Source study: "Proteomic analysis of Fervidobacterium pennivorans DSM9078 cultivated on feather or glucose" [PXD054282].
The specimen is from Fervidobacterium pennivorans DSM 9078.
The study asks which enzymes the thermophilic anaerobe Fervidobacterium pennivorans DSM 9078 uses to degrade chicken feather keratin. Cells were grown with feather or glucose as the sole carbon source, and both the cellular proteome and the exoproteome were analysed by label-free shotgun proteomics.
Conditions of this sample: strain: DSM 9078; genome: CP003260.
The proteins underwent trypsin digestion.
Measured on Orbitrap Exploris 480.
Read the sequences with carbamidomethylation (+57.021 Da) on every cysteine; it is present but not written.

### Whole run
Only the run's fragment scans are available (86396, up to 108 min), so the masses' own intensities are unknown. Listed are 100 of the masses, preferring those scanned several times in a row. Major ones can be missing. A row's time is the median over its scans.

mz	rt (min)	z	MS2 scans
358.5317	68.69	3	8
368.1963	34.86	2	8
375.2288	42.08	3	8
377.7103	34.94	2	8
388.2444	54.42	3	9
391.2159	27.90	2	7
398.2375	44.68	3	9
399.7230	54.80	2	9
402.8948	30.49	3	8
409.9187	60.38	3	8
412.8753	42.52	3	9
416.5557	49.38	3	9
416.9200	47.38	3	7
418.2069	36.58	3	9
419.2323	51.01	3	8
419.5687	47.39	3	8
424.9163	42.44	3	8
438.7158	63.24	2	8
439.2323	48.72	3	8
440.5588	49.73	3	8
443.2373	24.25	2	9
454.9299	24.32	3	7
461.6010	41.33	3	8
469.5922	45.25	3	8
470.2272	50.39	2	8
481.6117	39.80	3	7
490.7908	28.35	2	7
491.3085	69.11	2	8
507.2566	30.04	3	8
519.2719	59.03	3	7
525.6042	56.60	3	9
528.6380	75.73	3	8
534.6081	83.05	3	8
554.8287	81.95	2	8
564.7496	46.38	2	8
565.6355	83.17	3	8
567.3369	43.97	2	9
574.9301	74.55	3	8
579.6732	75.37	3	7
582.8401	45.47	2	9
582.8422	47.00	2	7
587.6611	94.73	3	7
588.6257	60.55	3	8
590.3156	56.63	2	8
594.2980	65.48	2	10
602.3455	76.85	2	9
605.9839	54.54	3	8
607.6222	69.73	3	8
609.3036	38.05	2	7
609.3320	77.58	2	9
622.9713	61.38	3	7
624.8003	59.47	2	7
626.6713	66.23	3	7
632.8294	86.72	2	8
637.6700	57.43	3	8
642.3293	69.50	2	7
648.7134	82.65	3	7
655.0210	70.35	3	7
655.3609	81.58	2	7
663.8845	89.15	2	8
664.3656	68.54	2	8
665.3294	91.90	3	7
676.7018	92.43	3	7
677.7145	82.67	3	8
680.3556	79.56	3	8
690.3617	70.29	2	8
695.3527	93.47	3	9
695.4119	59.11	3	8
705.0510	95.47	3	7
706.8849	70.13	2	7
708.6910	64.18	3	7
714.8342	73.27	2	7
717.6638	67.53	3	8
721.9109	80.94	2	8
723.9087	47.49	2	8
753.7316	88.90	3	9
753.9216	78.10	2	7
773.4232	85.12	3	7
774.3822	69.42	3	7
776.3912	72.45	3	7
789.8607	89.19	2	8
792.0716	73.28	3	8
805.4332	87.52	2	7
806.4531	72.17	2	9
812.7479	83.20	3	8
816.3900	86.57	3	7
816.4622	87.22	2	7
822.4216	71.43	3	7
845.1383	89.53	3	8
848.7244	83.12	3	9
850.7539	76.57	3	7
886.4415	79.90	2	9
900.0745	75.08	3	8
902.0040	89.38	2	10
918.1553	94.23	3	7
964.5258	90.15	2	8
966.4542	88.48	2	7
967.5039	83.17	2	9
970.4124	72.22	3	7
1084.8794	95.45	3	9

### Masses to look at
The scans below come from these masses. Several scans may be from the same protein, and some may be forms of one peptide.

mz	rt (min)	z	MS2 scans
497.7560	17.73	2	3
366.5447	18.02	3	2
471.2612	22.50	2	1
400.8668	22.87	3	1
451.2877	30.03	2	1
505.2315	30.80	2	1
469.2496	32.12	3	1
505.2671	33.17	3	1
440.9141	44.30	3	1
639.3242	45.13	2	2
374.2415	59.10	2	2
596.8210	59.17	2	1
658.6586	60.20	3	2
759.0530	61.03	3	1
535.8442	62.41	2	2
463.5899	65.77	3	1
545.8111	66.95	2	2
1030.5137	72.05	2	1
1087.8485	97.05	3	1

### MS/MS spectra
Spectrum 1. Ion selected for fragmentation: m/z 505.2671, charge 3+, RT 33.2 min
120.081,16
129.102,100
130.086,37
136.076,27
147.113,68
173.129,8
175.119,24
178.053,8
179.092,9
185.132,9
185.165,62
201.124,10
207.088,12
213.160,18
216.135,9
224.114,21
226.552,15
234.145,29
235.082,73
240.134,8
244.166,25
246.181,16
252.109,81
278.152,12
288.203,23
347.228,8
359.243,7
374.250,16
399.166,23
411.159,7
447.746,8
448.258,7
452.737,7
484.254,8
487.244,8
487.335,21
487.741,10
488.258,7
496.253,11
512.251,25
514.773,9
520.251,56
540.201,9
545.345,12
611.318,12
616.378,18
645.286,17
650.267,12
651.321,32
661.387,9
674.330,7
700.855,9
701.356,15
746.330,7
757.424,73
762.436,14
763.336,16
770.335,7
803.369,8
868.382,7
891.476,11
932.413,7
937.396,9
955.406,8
Top hit: IVTGDHETGGLSLSK - 99%
Source protein: Alkaline phosphatase (Ferpe_2003, H9UEV8)
Annotated peaks: 129.102 [y1-H2O]; 130.086 [y1-NH3]; 147.113 [y1]; 185.165 [a2]; 213.160 [b2]; 216.135 [y2-H2O]; 234.145 [y2]; 347.228 [y3]; 411.159 [internal-TGDH]; 514.773 [y10(2+)]; 651.321 [y13(2+)]; 661.387 [y7]; 700.855 [y14(2+)]; 701.356 [y14(2+) isotope]; 762.436 [y8]; 891.476 [y9]

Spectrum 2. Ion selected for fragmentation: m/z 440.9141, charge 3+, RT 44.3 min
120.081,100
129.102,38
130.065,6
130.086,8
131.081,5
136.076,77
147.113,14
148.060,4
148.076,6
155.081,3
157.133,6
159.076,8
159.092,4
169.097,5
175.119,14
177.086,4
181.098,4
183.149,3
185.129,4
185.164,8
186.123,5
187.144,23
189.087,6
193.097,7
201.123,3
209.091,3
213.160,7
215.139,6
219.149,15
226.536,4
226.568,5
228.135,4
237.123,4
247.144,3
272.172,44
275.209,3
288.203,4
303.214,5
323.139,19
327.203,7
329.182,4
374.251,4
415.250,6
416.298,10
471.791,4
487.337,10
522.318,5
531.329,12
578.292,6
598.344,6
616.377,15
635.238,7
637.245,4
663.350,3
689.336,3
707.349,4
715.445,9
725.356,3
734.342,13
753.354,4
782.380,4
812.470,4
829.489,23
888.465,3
Top hit: GGYTINVELARK - 99%
Source protein: Alkaline phosphatase (Ferpe_2003, H9UEV8)
Annotated peaks: 129.102 [y1-H2O]; 130.086 [y1-NH3]; 136.076 [imm(Y)]; 147.113 [y1]; 303.214 [y2]; 327.203 [internal-INV]; 329.182 [internal-TIN]; 374.251 [y3]; 415.250 [y7(2+)]; 471.791 [y8(2+)]; 487.337 [y4]; 522.318 [y9(2+)]; 616.377 [y5]; 715.445 [y6]; 812.470 [y7-NH3]; 829.489 [y7]

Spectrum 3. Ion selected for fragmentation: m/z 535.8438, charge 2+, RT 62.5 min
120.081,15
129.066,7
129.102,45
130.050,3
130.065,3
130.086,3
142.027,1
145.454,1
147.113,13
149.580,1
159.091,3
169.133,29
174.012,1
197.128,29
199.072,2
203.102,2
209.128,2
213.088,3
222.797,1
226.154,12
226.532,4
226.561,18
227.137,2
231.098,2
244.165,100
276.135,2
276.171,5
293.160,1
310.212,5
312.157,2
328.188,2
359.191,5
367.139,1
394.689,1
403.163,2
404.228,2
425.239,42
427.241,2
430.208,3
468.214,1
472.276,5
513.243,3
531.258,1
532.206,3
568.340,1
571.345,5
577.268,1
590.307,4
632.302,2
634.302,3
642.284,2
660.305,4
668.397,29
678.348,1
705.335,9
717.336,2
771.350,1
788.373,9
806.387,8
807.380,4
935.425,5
Top hit: no reliable match
Part of the spectrum fits: AGFKWDTEPVIDPK (3+), giving 129.066 [b2]; 147.113 [y1]; 244.165 [y2]; 276.135 [b3]; 359.191 [y3]; 404.228 [b4]; 472.276 [y4]; 571.345 [y5]; 590.307 [b5]; 668.397 [y6]; 705.335 [b6]; 806.387 [b7]; 935.425 [b8]

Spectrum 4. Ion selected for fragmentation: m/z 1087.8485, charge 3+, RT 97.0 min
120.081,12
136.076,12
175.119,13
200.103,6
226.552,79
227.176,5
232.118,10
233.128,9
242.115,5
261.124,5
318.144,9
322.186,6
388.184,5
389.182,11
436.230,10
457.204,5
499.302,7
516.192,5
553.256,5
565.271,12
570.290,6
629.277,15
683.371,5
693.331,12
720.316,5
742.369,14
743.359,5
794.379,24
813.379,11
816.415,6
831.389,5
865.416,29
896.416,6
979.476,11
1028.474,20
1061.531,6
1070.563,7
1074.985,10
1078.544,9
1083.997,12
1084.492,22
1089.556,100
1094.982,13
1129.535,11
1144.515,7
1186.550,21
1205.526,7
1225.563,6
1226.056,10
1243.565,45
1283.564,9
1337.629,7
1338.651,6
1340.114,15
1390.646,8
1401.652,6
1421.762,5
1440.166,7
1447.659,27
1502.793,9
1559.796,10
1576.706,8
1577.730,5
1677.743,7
Top hit: none found

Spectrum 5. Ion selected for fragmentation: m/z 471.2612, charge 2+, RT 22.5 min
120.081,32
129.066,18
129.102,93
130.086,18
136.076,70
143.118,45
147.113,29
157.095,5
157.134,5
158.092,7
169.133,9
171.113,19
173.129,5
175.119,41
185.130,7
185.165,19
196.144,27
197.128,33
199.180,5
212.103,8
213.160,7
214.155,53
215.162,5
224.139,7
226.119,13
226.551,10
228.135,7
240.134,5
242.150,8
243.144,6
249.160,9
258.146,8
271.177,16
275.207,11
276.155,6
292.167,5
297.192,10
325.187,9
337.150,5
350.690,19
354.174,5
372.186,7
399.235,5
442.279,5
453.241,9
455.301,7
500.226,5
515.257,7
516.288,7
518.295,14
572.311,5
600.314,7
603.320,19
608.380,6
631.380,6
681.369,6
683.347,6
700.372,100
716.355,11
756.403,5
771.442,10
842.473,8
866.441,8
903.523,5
Top hit: QIPSNNLR - 98%
Source protein: Alkaline phosphatase (Ferpe_2003, H9UEV8)
Annotated peaks: 158.092 [y1-NH3]; 175.119 [y1]; 214.155 [a2]; 224.139 [b2-H2O]; 242.150 [b2]; 271.177 [y2-NH3]; 350.690 [y6(2+)]; 516.288 [y4]; 603.320 [y5]; 683.347 [y6-NH3]; 700.372 [y6]

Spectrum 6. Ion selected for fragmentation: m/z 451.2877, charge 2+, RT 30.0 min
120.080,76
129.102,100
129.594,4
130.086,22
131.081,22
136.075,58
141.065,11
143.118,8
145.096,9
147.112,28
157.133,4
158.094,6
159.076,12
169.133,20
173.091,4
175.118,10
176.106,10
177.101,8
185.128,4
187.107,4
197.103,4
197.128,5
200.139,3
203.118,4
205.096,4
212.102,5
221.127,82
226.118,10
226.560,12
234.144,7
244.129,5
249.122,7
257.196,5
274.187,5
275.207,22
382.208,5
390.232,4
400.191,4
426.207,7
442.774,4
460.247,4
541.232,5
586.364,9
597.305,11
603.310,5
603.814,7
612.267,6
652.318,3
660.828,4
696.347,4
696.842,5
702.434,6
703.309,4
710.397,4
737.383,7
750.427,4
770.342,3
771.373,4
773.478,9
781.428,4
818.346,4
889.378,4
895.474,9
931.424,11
Top hit: KALELLSK - 40%; alternatively KAIELLSK - 40%; alternatively KAIEILSK - 5%
The sequence fits with Ile and with Leu.
Source protein: Alkaline phosphatase (Ferpe_2003, H9UEV8)
Annotated peaks (first sequence): 129.102 [y1-H2O]; 130.086 [y1-NH3]; 147.112 [y1]; 200.139 [b2]; 234.144 [y2]; 442.774 [precursor-NH3(2+)]; 702.434 [y6]; 773.478 [y7]
Another precursor seems to contribute: VCPVNAIHGEVR (3+), giving 175.118 [y1]; 274.187 [y2]; 460.247 [y4]; 597.305 [y5]; 781.428 [y7]; 895.474 [y8]

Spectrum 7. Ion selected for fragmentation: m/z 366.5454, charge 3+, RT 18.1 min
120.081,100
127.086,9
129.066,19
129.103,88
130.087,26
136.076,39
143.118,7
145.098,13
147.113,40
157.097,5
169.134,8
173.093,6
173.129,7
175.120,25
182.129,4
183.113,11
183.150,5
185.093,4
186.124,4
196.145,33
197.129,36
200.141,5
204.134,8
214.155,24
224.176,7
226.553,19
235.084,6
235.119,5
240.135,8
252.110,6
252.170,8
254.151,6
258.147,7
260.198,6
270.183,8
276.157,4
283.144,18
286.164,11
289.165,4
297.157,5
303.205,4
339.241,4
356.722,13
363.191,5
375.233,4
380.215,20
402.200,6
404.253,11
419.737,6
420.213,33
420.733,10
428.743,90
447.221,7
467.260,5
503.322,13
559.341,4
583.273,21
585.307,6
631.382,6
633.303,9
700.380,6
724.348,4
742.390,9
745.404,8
Top hit: QIPSNNLRR - 35%
Source protein: Alkaline phosphatase (Ferpe_2003, H9UEV8), if the peptide is right
Annotated peaks: 175.120 [y1]; 214.155 [a2]; 286.164 [y7(3+)]; 380.215 [y6(2+)]; 419.737 [y7-H2O(2+)]; 428.743 [y7(2+)]; 742.390 [y6-NH3]

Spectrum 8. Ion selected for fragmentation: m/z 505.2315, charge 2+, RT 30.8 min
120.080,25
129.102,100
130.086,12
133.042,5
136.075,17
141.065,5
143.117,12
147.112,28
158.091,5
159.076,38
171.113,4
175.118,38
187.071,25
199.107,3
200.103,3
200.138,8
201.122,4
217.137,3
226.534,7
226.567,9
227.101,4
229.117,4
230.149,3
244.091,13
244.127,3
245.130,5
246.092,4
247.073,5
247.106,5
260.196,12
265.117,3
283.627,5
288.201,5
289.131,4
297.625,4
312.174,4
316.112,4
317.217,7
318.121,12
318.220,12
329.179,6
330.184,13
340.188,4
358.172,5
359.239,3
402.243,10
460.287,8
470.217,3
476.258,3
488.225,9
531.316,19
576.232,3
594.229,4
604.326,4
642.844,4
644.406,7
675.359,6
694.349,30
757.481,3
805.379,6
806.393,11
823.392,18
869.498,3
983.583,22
Top hit: DAEYENLR - 98%
Source protein: Alkaline phosphatase (Ferpe_2003, H9UEV8)
Annotated peaks: 136.075 [imm(Y)]; 158.091 [y1-NH3]; 159.076 [a2]; 175.118 [y1]; 187.071 [b2]; 288.201 [y2]; 316.112 [b3]; 402.243 [y3]; 694.349 [y5]; 805.379 [y6-H2O]; 823.392 [y6]

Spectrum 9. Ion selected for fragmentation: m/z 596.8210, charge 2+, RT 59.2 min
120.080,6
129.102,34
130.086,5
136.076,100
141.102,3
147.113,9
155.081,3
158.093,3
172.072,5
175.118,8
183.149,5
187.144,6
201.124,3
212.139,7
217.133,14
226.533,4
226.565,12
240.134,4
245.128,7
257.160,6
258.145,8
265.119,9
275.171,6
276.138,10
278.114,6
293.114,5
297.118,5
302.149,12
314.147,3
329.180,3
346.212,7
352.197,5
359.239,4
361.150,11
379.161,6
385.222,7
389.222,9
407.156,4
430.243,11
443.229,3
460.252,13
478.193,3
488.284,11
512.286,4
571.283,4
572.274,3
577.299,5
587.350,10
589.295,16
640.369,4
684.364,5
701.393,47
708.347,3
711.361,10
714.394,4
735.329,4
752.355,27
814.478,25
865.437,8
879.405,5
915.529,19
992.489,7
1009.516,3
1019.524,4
Against scan 2, the neutral mass is about 128.09 Da lighter. Shifted by that mass: that scan's y2 to 175.118 (y1 here), y4 to 359.239 (y3 here), y5 to 488.284 (y4 here), y6 to 587.350 (y5 here), y7 to 701.393 (y6 here).
Top hit: GGYTINVELAR - 99%
Source protein: Alkaline phosphatase (Ferpe_2003, H9UEV8)
Annotated peaks: 136.076 [imm(Y)]; 158.093 [y1-NH3]; 175.118 [y1]; 265.119 [internal-YT]; 278.114 [b3]; 329.180 [internal-TIN]; 359.239 [y3]; 361.150 [b4-H2O]; 379.161 [b4]; 488.284 [y4]; 587.350 [y5]; 684.364 [y6-NH3]; 701.393 [y6]; 814.478 [y7]; 915.529 [y8]

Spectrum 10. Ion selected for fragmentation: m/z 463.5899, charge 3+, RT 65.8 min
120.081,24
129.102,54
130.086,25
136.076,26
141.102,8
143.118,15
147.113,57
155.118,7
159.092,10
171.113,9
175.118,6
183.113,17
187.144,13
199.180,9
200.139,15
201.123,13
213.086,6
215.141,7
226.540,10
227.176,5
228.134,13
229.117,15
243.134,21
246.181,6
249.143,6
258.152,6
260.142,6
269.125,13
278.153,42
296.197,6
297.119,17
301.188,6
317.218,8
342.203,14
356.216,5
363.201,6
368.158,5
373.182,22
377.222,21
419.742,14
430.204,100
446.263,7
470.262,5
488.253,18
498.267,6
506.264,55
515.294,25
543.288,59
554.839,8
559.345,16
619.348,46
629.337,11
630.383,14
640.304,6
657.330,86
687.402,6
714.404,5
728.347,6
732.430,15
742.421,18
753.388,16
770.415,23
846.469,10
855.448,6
Top hit: RTDGLNLIEVMK - 99%
Source protein: Alkaline phosphatase (Ferpe_2003, H9UEV8)
Annotated peaks: 129.102 [y1-H2O]; 130.086 [y1-NH3]; 143.118 [internal-GL-CO]; 147.113 [y1]; 171.113 [internal-GL]; 199.180 [internal-LI-CO]; 200.139 [internal-LN-CO]; 201.123 [internal-EV-CO]; 215.141 [internal-IE-CO]; 227.176 [internal-LI]; 228.134 [internal-LN]; 229.117 [internal-EV]; 243.134 [internal-IE]; 260.142 [y2-H2O]; 278.153 [y2]; 342.203 [internal-IEV]; 356.216 [internal-LIE]; 373.182 [b3]; 377.222 [y3]; 430.204 [b4]; 470.262 [internal-NLIE]; 488.253 [y4-H2O]; 506.264 [y4]; 515.294 [a5]; 543.288 [b5]; 619.348 [y5]; 629.337 [a6]; 640.304 [b6-NH3]; 657.330 [b6]; 732.430 [y6]; 742.421 [a7]; 753.388 [b7-NH3]; 770.415 [b7]; 846.469 [y7]

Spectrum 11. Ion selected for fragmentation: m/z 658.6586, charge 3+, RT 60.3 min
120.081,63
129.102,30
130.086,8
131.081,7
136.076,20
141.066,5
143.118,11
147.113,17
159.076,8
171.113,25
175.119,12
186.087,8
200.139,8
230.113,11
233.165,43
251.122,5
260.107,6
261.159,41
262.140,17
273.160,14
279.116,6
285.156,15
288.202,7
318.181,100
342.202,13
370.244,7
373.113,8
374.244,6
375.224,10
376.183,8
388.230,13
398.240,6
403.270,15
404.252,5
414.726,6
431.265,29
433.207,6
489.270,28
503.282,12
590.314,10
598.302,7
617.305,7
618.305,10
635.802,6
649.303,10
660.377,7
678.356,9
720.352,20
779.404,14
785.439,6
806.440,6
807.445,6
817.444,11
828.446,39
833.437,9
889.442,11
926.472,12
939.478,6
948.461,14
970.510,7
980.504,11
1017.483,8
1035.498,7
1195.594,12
Top hit: GTTQMFLSQYNIADKEK - 90%
Source protein: Alkaline phosphatase (Ferpe_2003, H9UEV8)
Annotated peaks: 120.081 [imm(F)]; 129.102 [y1-H2O]; 130.086 [y1-NH3]; 131.081 [a2]; 136.076 [imm(Y)]; 141.066 [b2-H2O]; 147.113 [y1]; 159.076 [b2]; 404.252 [y3]; 590.314 [y5]; 598.302 [y10(2+)]; 817.444 [y7]; 980.504 [y8]; 1195.594 [y10]

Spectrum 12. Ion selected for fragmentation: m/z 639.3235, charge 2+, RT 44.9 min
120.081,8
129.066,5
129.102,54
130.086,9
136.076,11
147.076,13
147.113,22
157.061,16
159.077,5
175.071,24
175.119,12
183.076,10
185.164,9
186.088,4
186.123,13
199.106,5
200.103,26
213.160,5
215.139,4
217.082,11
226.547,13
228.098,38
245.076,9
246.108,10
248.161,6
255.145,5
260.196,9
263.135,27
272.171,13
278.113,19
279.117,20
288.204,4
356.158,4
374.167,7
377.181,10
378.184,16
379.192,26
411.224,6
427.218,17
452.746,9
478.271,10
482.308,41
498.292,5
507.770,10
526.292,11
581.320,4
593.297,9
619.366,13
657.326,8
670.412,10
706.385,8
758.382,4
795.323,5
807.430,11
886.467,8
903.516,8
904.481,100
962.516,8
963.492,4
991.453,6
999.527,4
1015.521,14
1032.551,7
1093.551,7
Top hit: SSAQPTLDVMTK - 99%
Source protein: Alkaline phosphatase (Ferpe_2003, H9UEV8)
Annotated peaks: 129.102 [y1-H2O]; 130.086 [y1-NH3]; 147.076 [a2]; 147.113 [y1]; 157.061 [b2-H2O]; 175.071 [b2]; 228.098 [b3-H2O]; 246.108 [b3]; 248.161 [y2]; 356.158 [b4-H2O]; 374.167 [b4]; 427.218 [internal-PTLD]; 452.746 [y8(2+)]; 478.271 [y4]; 507.770 [y9-H2O(2+)]; 593.297 [y5]; 657.326 [internal-PTLDVM]; 706.385 [y6]; 807.430 [y7]; 886.467 [y8-H2O]; 904.481 [y8]; 1015.521 [y9-NH3]; 1032.551 [y9]

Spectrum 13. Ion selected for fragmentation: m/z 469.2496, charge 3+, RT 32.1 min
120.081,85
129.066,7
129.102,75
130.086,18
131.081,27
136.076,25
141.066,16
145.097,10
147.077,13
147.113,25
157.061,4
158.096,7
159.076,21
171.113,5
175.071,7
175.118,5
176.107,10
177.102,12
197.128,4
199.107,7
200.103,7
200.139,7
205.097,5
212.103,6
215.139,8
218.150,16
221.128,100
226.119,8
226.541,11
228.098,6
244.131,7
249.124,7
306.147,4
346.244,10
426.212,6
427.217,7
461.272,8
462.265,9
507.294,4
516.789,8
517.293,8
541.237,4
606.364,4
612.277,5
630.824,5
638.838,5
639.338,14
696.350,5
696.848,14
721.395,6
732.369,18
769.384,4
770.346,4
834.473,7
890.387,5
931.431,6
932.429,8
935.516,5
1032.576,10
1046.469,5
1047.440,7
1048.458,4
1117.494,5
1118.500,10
Against scan 12, the neutral mass is about 128.09 Da heavier. Shared peaks include that scan's b2 and y1. Shifted by that mass: that scan's y4 to 606.364 (y5 here), y5 to 721.395 (y6 here), y6 to 834.473 (y7 here), y7 to 935.516 (y8 here), y8 to 1032.576 (y9 here).
Top hit: SSAQPTLDVMTKK - 90%
Source protein: Alkaline phosphatase (Ferpe_2003, H9UEV8)
Annotated peaks: 129.102 [y1-H2O]; 130.086 [y1-NH3]; 147.077 [a2]; 147.113 [y1]; 157.061 [b2-H2O]; 175.071 [b2]; 228.098 [b3-H2O]; 507.294 [y4]; 516.789 [y9(2+)]; 517.293 [y9(2+) isotope]; 606.364 [y5]; 721.395 [y6]; 834.473 [y7]; 935.516 [y8]; 1032.576 [y9]

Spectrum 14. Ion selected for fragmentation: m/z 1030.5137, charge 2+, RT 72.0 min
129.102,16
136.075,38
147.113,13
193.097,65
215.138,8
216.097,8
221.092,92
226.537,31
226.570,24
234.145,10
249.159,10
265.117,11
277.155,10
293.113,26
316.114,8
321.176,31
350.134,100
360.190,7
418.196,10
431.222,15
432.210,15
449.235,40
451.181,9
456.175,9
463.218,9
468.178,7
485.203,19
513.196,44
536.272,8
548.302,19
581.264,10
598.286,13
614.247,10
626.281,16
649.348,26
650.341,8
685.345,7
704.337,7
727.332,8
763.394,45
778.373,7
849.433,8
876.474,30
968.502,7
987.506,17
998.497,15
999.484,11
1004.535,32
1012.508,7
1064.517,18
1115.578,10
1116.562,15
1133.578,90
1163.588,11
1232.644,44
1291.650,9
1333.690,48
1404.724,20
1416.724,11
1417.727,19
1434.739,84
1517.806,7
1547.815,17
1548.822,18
Top hit: GYEYITTVEQLNTVQSSK - 99%
Source protein: Alkaline phosphatase (Ferpe_2003, H9UEV8)
Annotated peaks: 129.102 [y1-H2O]; 136.075 [imm(Y)]; 147.113 [y1]; 193.097 [a2]; 215.138 [internal-IT]; 216.097 [internal-NT]; 221.092 [b2]; 234.145 [y2]; 249.159 [internal-YI-CO]; 265.117 [internal-YE-CO]; 277.155 [internal-YI]; 293.113 [internal-YE]; 321.176 [y3]; 350.134 [b3]; 431.222 [y4-H2O]; 432.210 [y4-NH3]; 449.235 [y4]; 456.175 [internal-YEY]; 485.203 [a4]; 513.196 [b4]; 548.302 [y5]; 598.286 [a5]; 626.281 [b5]; 649.348 [y6]; 727.332 [b6]; 763.394 [y7]; 876.474 [y8]; 987.506 [y9-NH3]; 1004.535 [y9]; 1115.578 [y10-H2O]; 1116.562 [y10-NH3]; 1133.578 [y10]; 1232.644 [y11]; 1333.690 [y12]; 1416.724 [y13-H2O]; 1417.727 [y13-NH3]; 1434.739 [y13]; 1547.815 [y14]; 1548.822 [y14 isotope]

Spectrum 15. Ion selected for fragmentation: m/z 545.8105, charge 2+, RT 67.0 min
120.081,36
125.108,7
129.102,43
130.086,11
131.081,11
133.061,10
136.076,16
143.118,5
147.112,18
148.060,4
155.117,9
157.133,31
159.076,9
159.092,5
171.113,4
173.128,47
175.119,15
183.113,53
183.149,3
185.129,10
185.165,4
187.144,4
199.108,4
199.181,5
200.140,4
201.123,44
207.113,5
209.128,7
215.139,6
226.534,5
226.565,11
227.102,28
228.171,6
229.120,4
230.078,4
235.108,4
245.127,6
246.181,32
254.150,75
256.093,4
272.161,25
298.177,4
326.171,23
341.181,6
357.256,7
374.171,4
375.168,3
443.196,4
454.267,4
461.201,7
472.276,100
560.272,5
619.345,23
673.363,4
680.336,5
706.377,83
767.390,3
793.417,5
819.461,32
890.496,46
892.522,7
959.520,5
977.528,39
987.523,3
Top hit: LSAISFPEVK - 99%
Source protein: Alkaline phosphatase (Ferpe_2003, H9UEV8)
Annotated peaks: 120.081 [imm(F)]; 129.102 [y1-H2O]; 130.086 [y1-NH3]; 131.081 [internal-SA-CO]; 147.112 [y1]; 157.133 [internal-AI-CO]; 159.076 [internal-SA]; 173.128 [a2]; 183.113 [b2-H2O]; 185.129 [internal-AI]; 199.108 [internal-PE-CO]; 201.123 [b2]; 207.113 [internal-SF-CO]; 227.102 [internal-PE]; 228.171 [y2-H2O]; 229.120 [internal-EV]; 235.108 [internal-SF]; 245.127 [internal-FP]; 246.181 [y2]; 254.150 [b3-H2O]; 272.161 [b3]; 326.171 [internal-PEV]; 374.171 [internal-FPE]; 454.267 [b5-H2O]; 461.201 [internal-SFPE]; 472.276 [b5]; 619.345 [b6]; 706.377 [y6]; 819.461 [y7]; 890.496 [y8]; 959.520 [y9-H2O]; 977.528 [y9]

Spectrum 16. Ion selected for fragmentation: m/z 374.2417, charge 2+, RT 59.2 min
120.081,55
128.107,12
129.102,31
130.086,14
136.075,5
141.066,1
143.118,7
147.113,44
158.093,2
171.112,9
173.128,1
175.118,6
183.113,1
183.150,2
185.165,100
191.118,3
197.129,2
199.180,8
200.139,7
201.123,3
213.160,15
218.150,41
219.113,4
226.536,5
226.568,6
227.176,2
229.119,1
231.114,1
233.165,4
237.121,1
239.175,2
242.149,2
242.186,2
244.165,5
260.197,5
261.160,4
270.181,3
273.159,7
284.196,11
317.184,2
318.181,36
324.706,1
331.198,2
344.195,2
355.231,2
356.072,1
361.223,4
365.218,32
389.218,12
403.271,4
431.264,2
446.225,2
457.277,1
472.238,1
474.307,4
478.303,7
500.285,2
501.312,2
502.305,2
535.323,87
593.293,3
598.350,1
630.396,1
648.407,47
Top hit: VLGLFAK - 99%
Source protein: Alkaline phosphatase (Ferpe_2003, H9UEV8)
Annotated peaks: 120.081 [imm(F)]; 129.102 [y1-H2O]; 130.086 [y1-NH3]; 143.118 [internal-LG-CO]; 147.113 [y1]; 171.112 [internal-LG]; 185.165 [a2]; 191.118 [internal-FA-CO]; 200.139 [y2-H2O]; 201.123 [y2-NH3]; 213.160 [b2]; 218.150 [y2]; 219.113 [internal-FA]; 233.165 [internal-LF-CO]; 242.186 [a3]; 261.160 [internal-LF]; 270.181 [b3]; 284.196 [internal-LGL]; 318.181 [internal-GLF]; 324.706 [y6(2+)]; 365.218 [y3]; 389.218 [internal-GLFA]; 431.264 [internal-LGLF]; 478.303 [y4]; 535.323 [y5]; 648.407 [y6]

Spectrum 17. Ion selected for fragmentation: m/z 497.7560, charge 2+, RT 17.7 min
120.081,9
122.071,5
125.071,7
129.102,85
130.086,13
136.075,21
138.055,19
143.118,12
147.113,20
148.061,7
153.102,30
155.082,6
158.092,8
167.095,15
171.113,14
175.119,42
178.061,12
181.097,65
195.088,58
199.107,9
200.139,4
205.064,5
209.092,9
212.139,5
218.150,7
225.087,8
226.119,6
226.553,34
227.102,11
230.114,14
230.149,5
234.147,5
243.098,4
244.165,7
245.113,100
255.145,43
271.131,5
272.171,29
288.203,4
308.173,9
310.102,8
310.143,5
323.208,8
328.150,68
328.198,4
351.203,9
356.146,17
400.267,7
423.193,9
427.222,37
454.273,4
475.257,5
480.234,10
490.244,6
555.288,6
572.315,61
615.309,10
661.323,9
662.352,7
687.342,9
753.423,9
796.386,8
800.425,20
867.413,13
Top hit: GHLDPVSNR - 99%
Source protein: Alkaline phosphatase (Ferpe_2003, H9UEV8)
Annotated peaks: 158.092 [y1-NH3]; 167.095 [a2]; 175.119 [y1]; 195.088 [b2]; 308.173 [b3]; 423.193 [b4]; 475.257 [y4]; 555.288 [y5-NH3]; 572.315 [y5]; 687.342 [y6]; 800.425 [y7]

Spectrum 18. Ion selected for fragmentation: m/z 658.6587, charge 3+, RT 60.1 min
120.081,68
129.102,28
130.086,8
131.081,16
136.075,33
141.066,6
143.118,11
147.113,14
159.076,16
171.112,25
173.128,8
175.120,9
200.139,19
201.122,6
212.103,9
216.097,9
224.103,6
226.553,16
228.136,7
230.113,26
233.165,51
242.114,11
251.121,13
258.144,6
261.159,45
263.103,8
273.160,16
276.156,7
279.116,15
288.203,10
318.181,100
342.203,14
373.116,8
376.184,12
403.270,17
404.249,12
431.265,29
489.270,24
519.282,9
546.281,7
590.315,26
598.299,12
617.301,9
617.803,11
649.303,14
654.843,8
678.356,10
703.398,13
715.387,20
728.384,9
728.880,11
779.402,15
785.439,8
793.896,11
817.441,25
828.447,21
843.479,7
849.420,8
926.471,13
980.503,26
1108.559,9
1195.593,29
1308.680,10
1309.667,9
The same precursor as scan 11 and at about the same time. The peaks in common include scan 11's b2, y1, y3, y5, y7, y8, y10 and y10(2+).
Top hit: GTTQMFLSQYNIADKEK - 99%
Source protein: Alkaline phosphatase (Ferpe_2003, H9UEV8)
Annotated peaks: 120.081 [imm(F)]; 129.102 [y1-H2O]; 130.086 [y1-NH3]; 131.081 [a2]; 136.075 [imm(Y)]; 141.066 [b2-H2O]; 147.113 [y1]; 159.076 [b2]; 242.114 [b3-H2O]; 258.144 [y2-H2O]; 276.156 [y2]; 404.249 [y3]; 519.282 [y4]; 590.315 [y5]; 598.299 [y10(2+)]; 654.843 [y11(2+)]; 703.398 [y6]; 728.384 [y12(2+)]; 728.880 [y12(2+) isotope]; 793.896 [y13(2+)]; 817.441 [y7]; 849.420 [y14-NH3(2+)]; 980.503 [y8]; 1108.559 [y9]; 1195.593 [y10]; 1308.680 [y11]

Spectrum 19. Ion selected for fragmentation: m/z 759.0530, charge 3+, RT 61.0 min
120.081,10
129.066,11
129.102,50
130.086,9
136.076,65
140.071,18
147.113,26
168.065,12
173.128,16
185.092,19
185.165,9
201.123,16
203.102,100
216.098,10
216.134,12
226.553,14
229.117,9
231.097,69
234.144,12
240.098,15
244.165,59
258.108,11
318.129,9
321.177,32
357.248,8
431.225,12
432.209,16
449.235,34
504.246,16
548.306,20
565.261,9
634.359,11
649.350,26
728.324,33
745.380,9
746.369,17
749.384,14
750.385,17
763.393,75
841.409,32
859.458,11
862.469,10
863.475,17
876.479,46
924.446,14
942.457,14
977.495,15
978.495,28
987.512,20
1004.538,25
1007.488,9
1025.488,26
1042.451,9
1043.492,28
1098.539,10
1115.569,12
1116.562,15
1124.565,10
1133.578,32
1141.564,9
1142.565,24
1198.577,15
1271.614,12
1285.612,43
Against scan 14, this peptide measures about 215.12 Da heavier. The peaks in common include scan 14's y3, y4, y5, y6, y7, y8, y9 and y10. Moved by the same mass: that scan's b3 to 565.261 (b5 here), b4 to 728.324 (b6 here), b5 to 841.409 (b7 here), b6 to 942.457 (b8 here).
Top hit: SKGYEYITTVEQLNTVQSSK - 99%
Source protein: Alkaline phosphatase (Ferpe_2003, H9UEV8)
Annotated peaks: 129.102 [y1-H2O]; 130.086 [y1-NH3]; 136.076 [imm(Y)]; 147.113 [y1]; 173.128 [internal-TV-CO]; 185.092 [internal-TT-H2O]; 201.123 [internal-TV]; 203.102 [internal-TT]; 216.098 [internal-NT]; 216.134 [b2]; 229.117 [internal-VE]; 234.144 [y2]; 240.098 [internal-EQ-H2O]; 258.108 [internal-EQ]; 321.177 [y3]; 431.225 [y4-H2O]; 432.209 [y4-NH3]; 449.235 [y4]; 548.306 [y5]; 565.261 [b5]; 649.350 [y6]; 728.324 [b6]; 745.380 [y7-H2O]; 746.369 [y7-NH3]; 763.393 [y7]; 841.409 [b7]; 859.458 [y8-NH3]; 876.479 [y8]; 924.446 [b8-H2O]; 942.457 [b8]; 987.512 [y9-NH3]; 1004.538 [y9]; 1025.488 [b9-H2O]; 1115.569 [y10-H2O]; 1124.565 [b10-H2O]; 1133.578 [y10]; 1142.565 [b10]; 1271.614 [b11]
Another precursor seems to contribute: TESGYDLDYNLPK (2+), giving 231.097 [b2]; 244.165 [y2]; 318.129 [b3]; 357.248 [y3]; 634.359 [y5]; 749.384 [y6]; 862.469 [y7]; 977.495 [y8]

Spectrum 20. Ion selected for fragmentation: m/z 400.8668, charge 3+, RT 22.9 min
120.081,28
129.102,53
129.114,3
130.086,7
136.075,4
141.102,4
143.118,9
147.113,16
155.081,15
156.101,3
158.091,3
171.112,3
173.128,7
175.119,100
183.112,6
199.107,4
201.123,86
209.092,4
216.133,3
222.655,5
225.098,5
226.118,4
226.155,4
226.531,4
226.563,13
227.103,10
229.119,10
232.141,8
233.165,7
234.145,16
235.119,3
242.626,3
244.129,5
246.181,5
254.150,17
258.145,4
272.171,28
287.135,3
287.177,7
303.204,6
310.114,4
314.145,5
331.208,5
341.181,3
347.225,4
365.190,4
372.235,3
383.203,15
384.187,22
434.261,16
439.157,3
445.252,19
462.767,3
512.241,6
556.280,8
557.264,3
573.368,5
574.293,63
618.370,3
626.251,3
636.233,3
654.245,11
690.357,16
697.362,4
Against scan 1, the neutral mass is about 313.20 Da lighter. Shared peaks include scan 1's y1, y2 and y3.
Top hit: GDHETGGLSLSK - 90%
Source protein: Alkaline phosphatase (Ferpe_2003, H9UEV8)
Annotated peaks: 129.102 [y1-H2O]; 130.086 [y1-NH3]; 147.113 [y1]; 216.133 [y2-H2O]; 234.145 [y2]; 310.114 [b3]; 347.225 [y3]; 434.261 [y4]; 439.157 [b4]; 626.251 [a7]; 636.233 [b7-H2O]; 654.245 [b7]

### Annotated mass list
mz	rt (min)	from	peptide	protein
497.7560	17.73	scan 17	GHLDPVSNR	Alkaline phosphatase (H9UEV8)
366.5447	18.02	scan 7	QIPSNNLRR (only a guess)	Alkaline phosphatase (H9UEV8), if the peptide is right
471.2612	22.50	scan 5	QIPSNNLR	Alkaline phosphatase (H9UEV8)
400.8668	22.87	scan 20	GDHETGGLSLSK	Alkaline phosphatase (H9UEV8)
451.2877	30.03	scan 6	KALELLSK (I or L uncertain)	Alkaline phosphatase (H9UEV8)
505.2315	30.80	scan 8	DAEYENLR	Alkaline phosphatase (H9UEV8)
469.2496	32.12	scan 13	SSAQPTLDVMTKK	Alkaline phosphatase (H9UEV8)
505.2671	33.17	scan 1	IVTGDHETGGLSLSK	Alkaline phosphatase (H9UEV8)
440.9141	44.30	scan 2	GGYTINVELARK	Alkaline phosphatase (H9UEV8)
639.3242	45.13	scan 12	SSAQPTLDVMTK	Alkaline phosphatase (H9UEV8)
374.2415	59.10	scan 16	VLGLFAK	Alkaline phosphatase (H9UEV8)
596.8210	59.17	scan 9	GGYTINVELAR	Alkaline phosphatase (H9UEV8)
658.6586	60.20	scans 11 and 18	GTTQMFLSQYNIADKEK	Alkaline phosphatase (H9UEV8)
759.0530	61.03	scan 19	SKGYEYITTVEQLNTVQSSK	Alkaline phosphatase (H9UEV8)
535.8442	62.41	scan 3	no label	-
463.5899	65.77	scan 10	RTDGLNLIEVMK	Alkaline phosphatase (H9UEV8)
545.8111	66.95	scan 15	LSAISFPEVK	Alkaline phosphatase (H9UEV8)
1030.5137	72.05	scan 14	GYEYITTVEQLNTVQSSK	Alkaline phosphatase (H9UEV8)
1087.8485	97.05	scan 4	no label	-

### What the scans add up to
- Scans 1, 2, 5, 6, 8, 9, 10, 11, 12, 13, 14, 15, 16, 17, 18, 19 and 20: 16 peptides of Alkaline phosphatase (Ferpe_2003, H9UEV8). These scans cover residues 170-237, 290-316, 319-335, 350-365 and 421-430 of its 436 residues. Scan 7 may belong here too.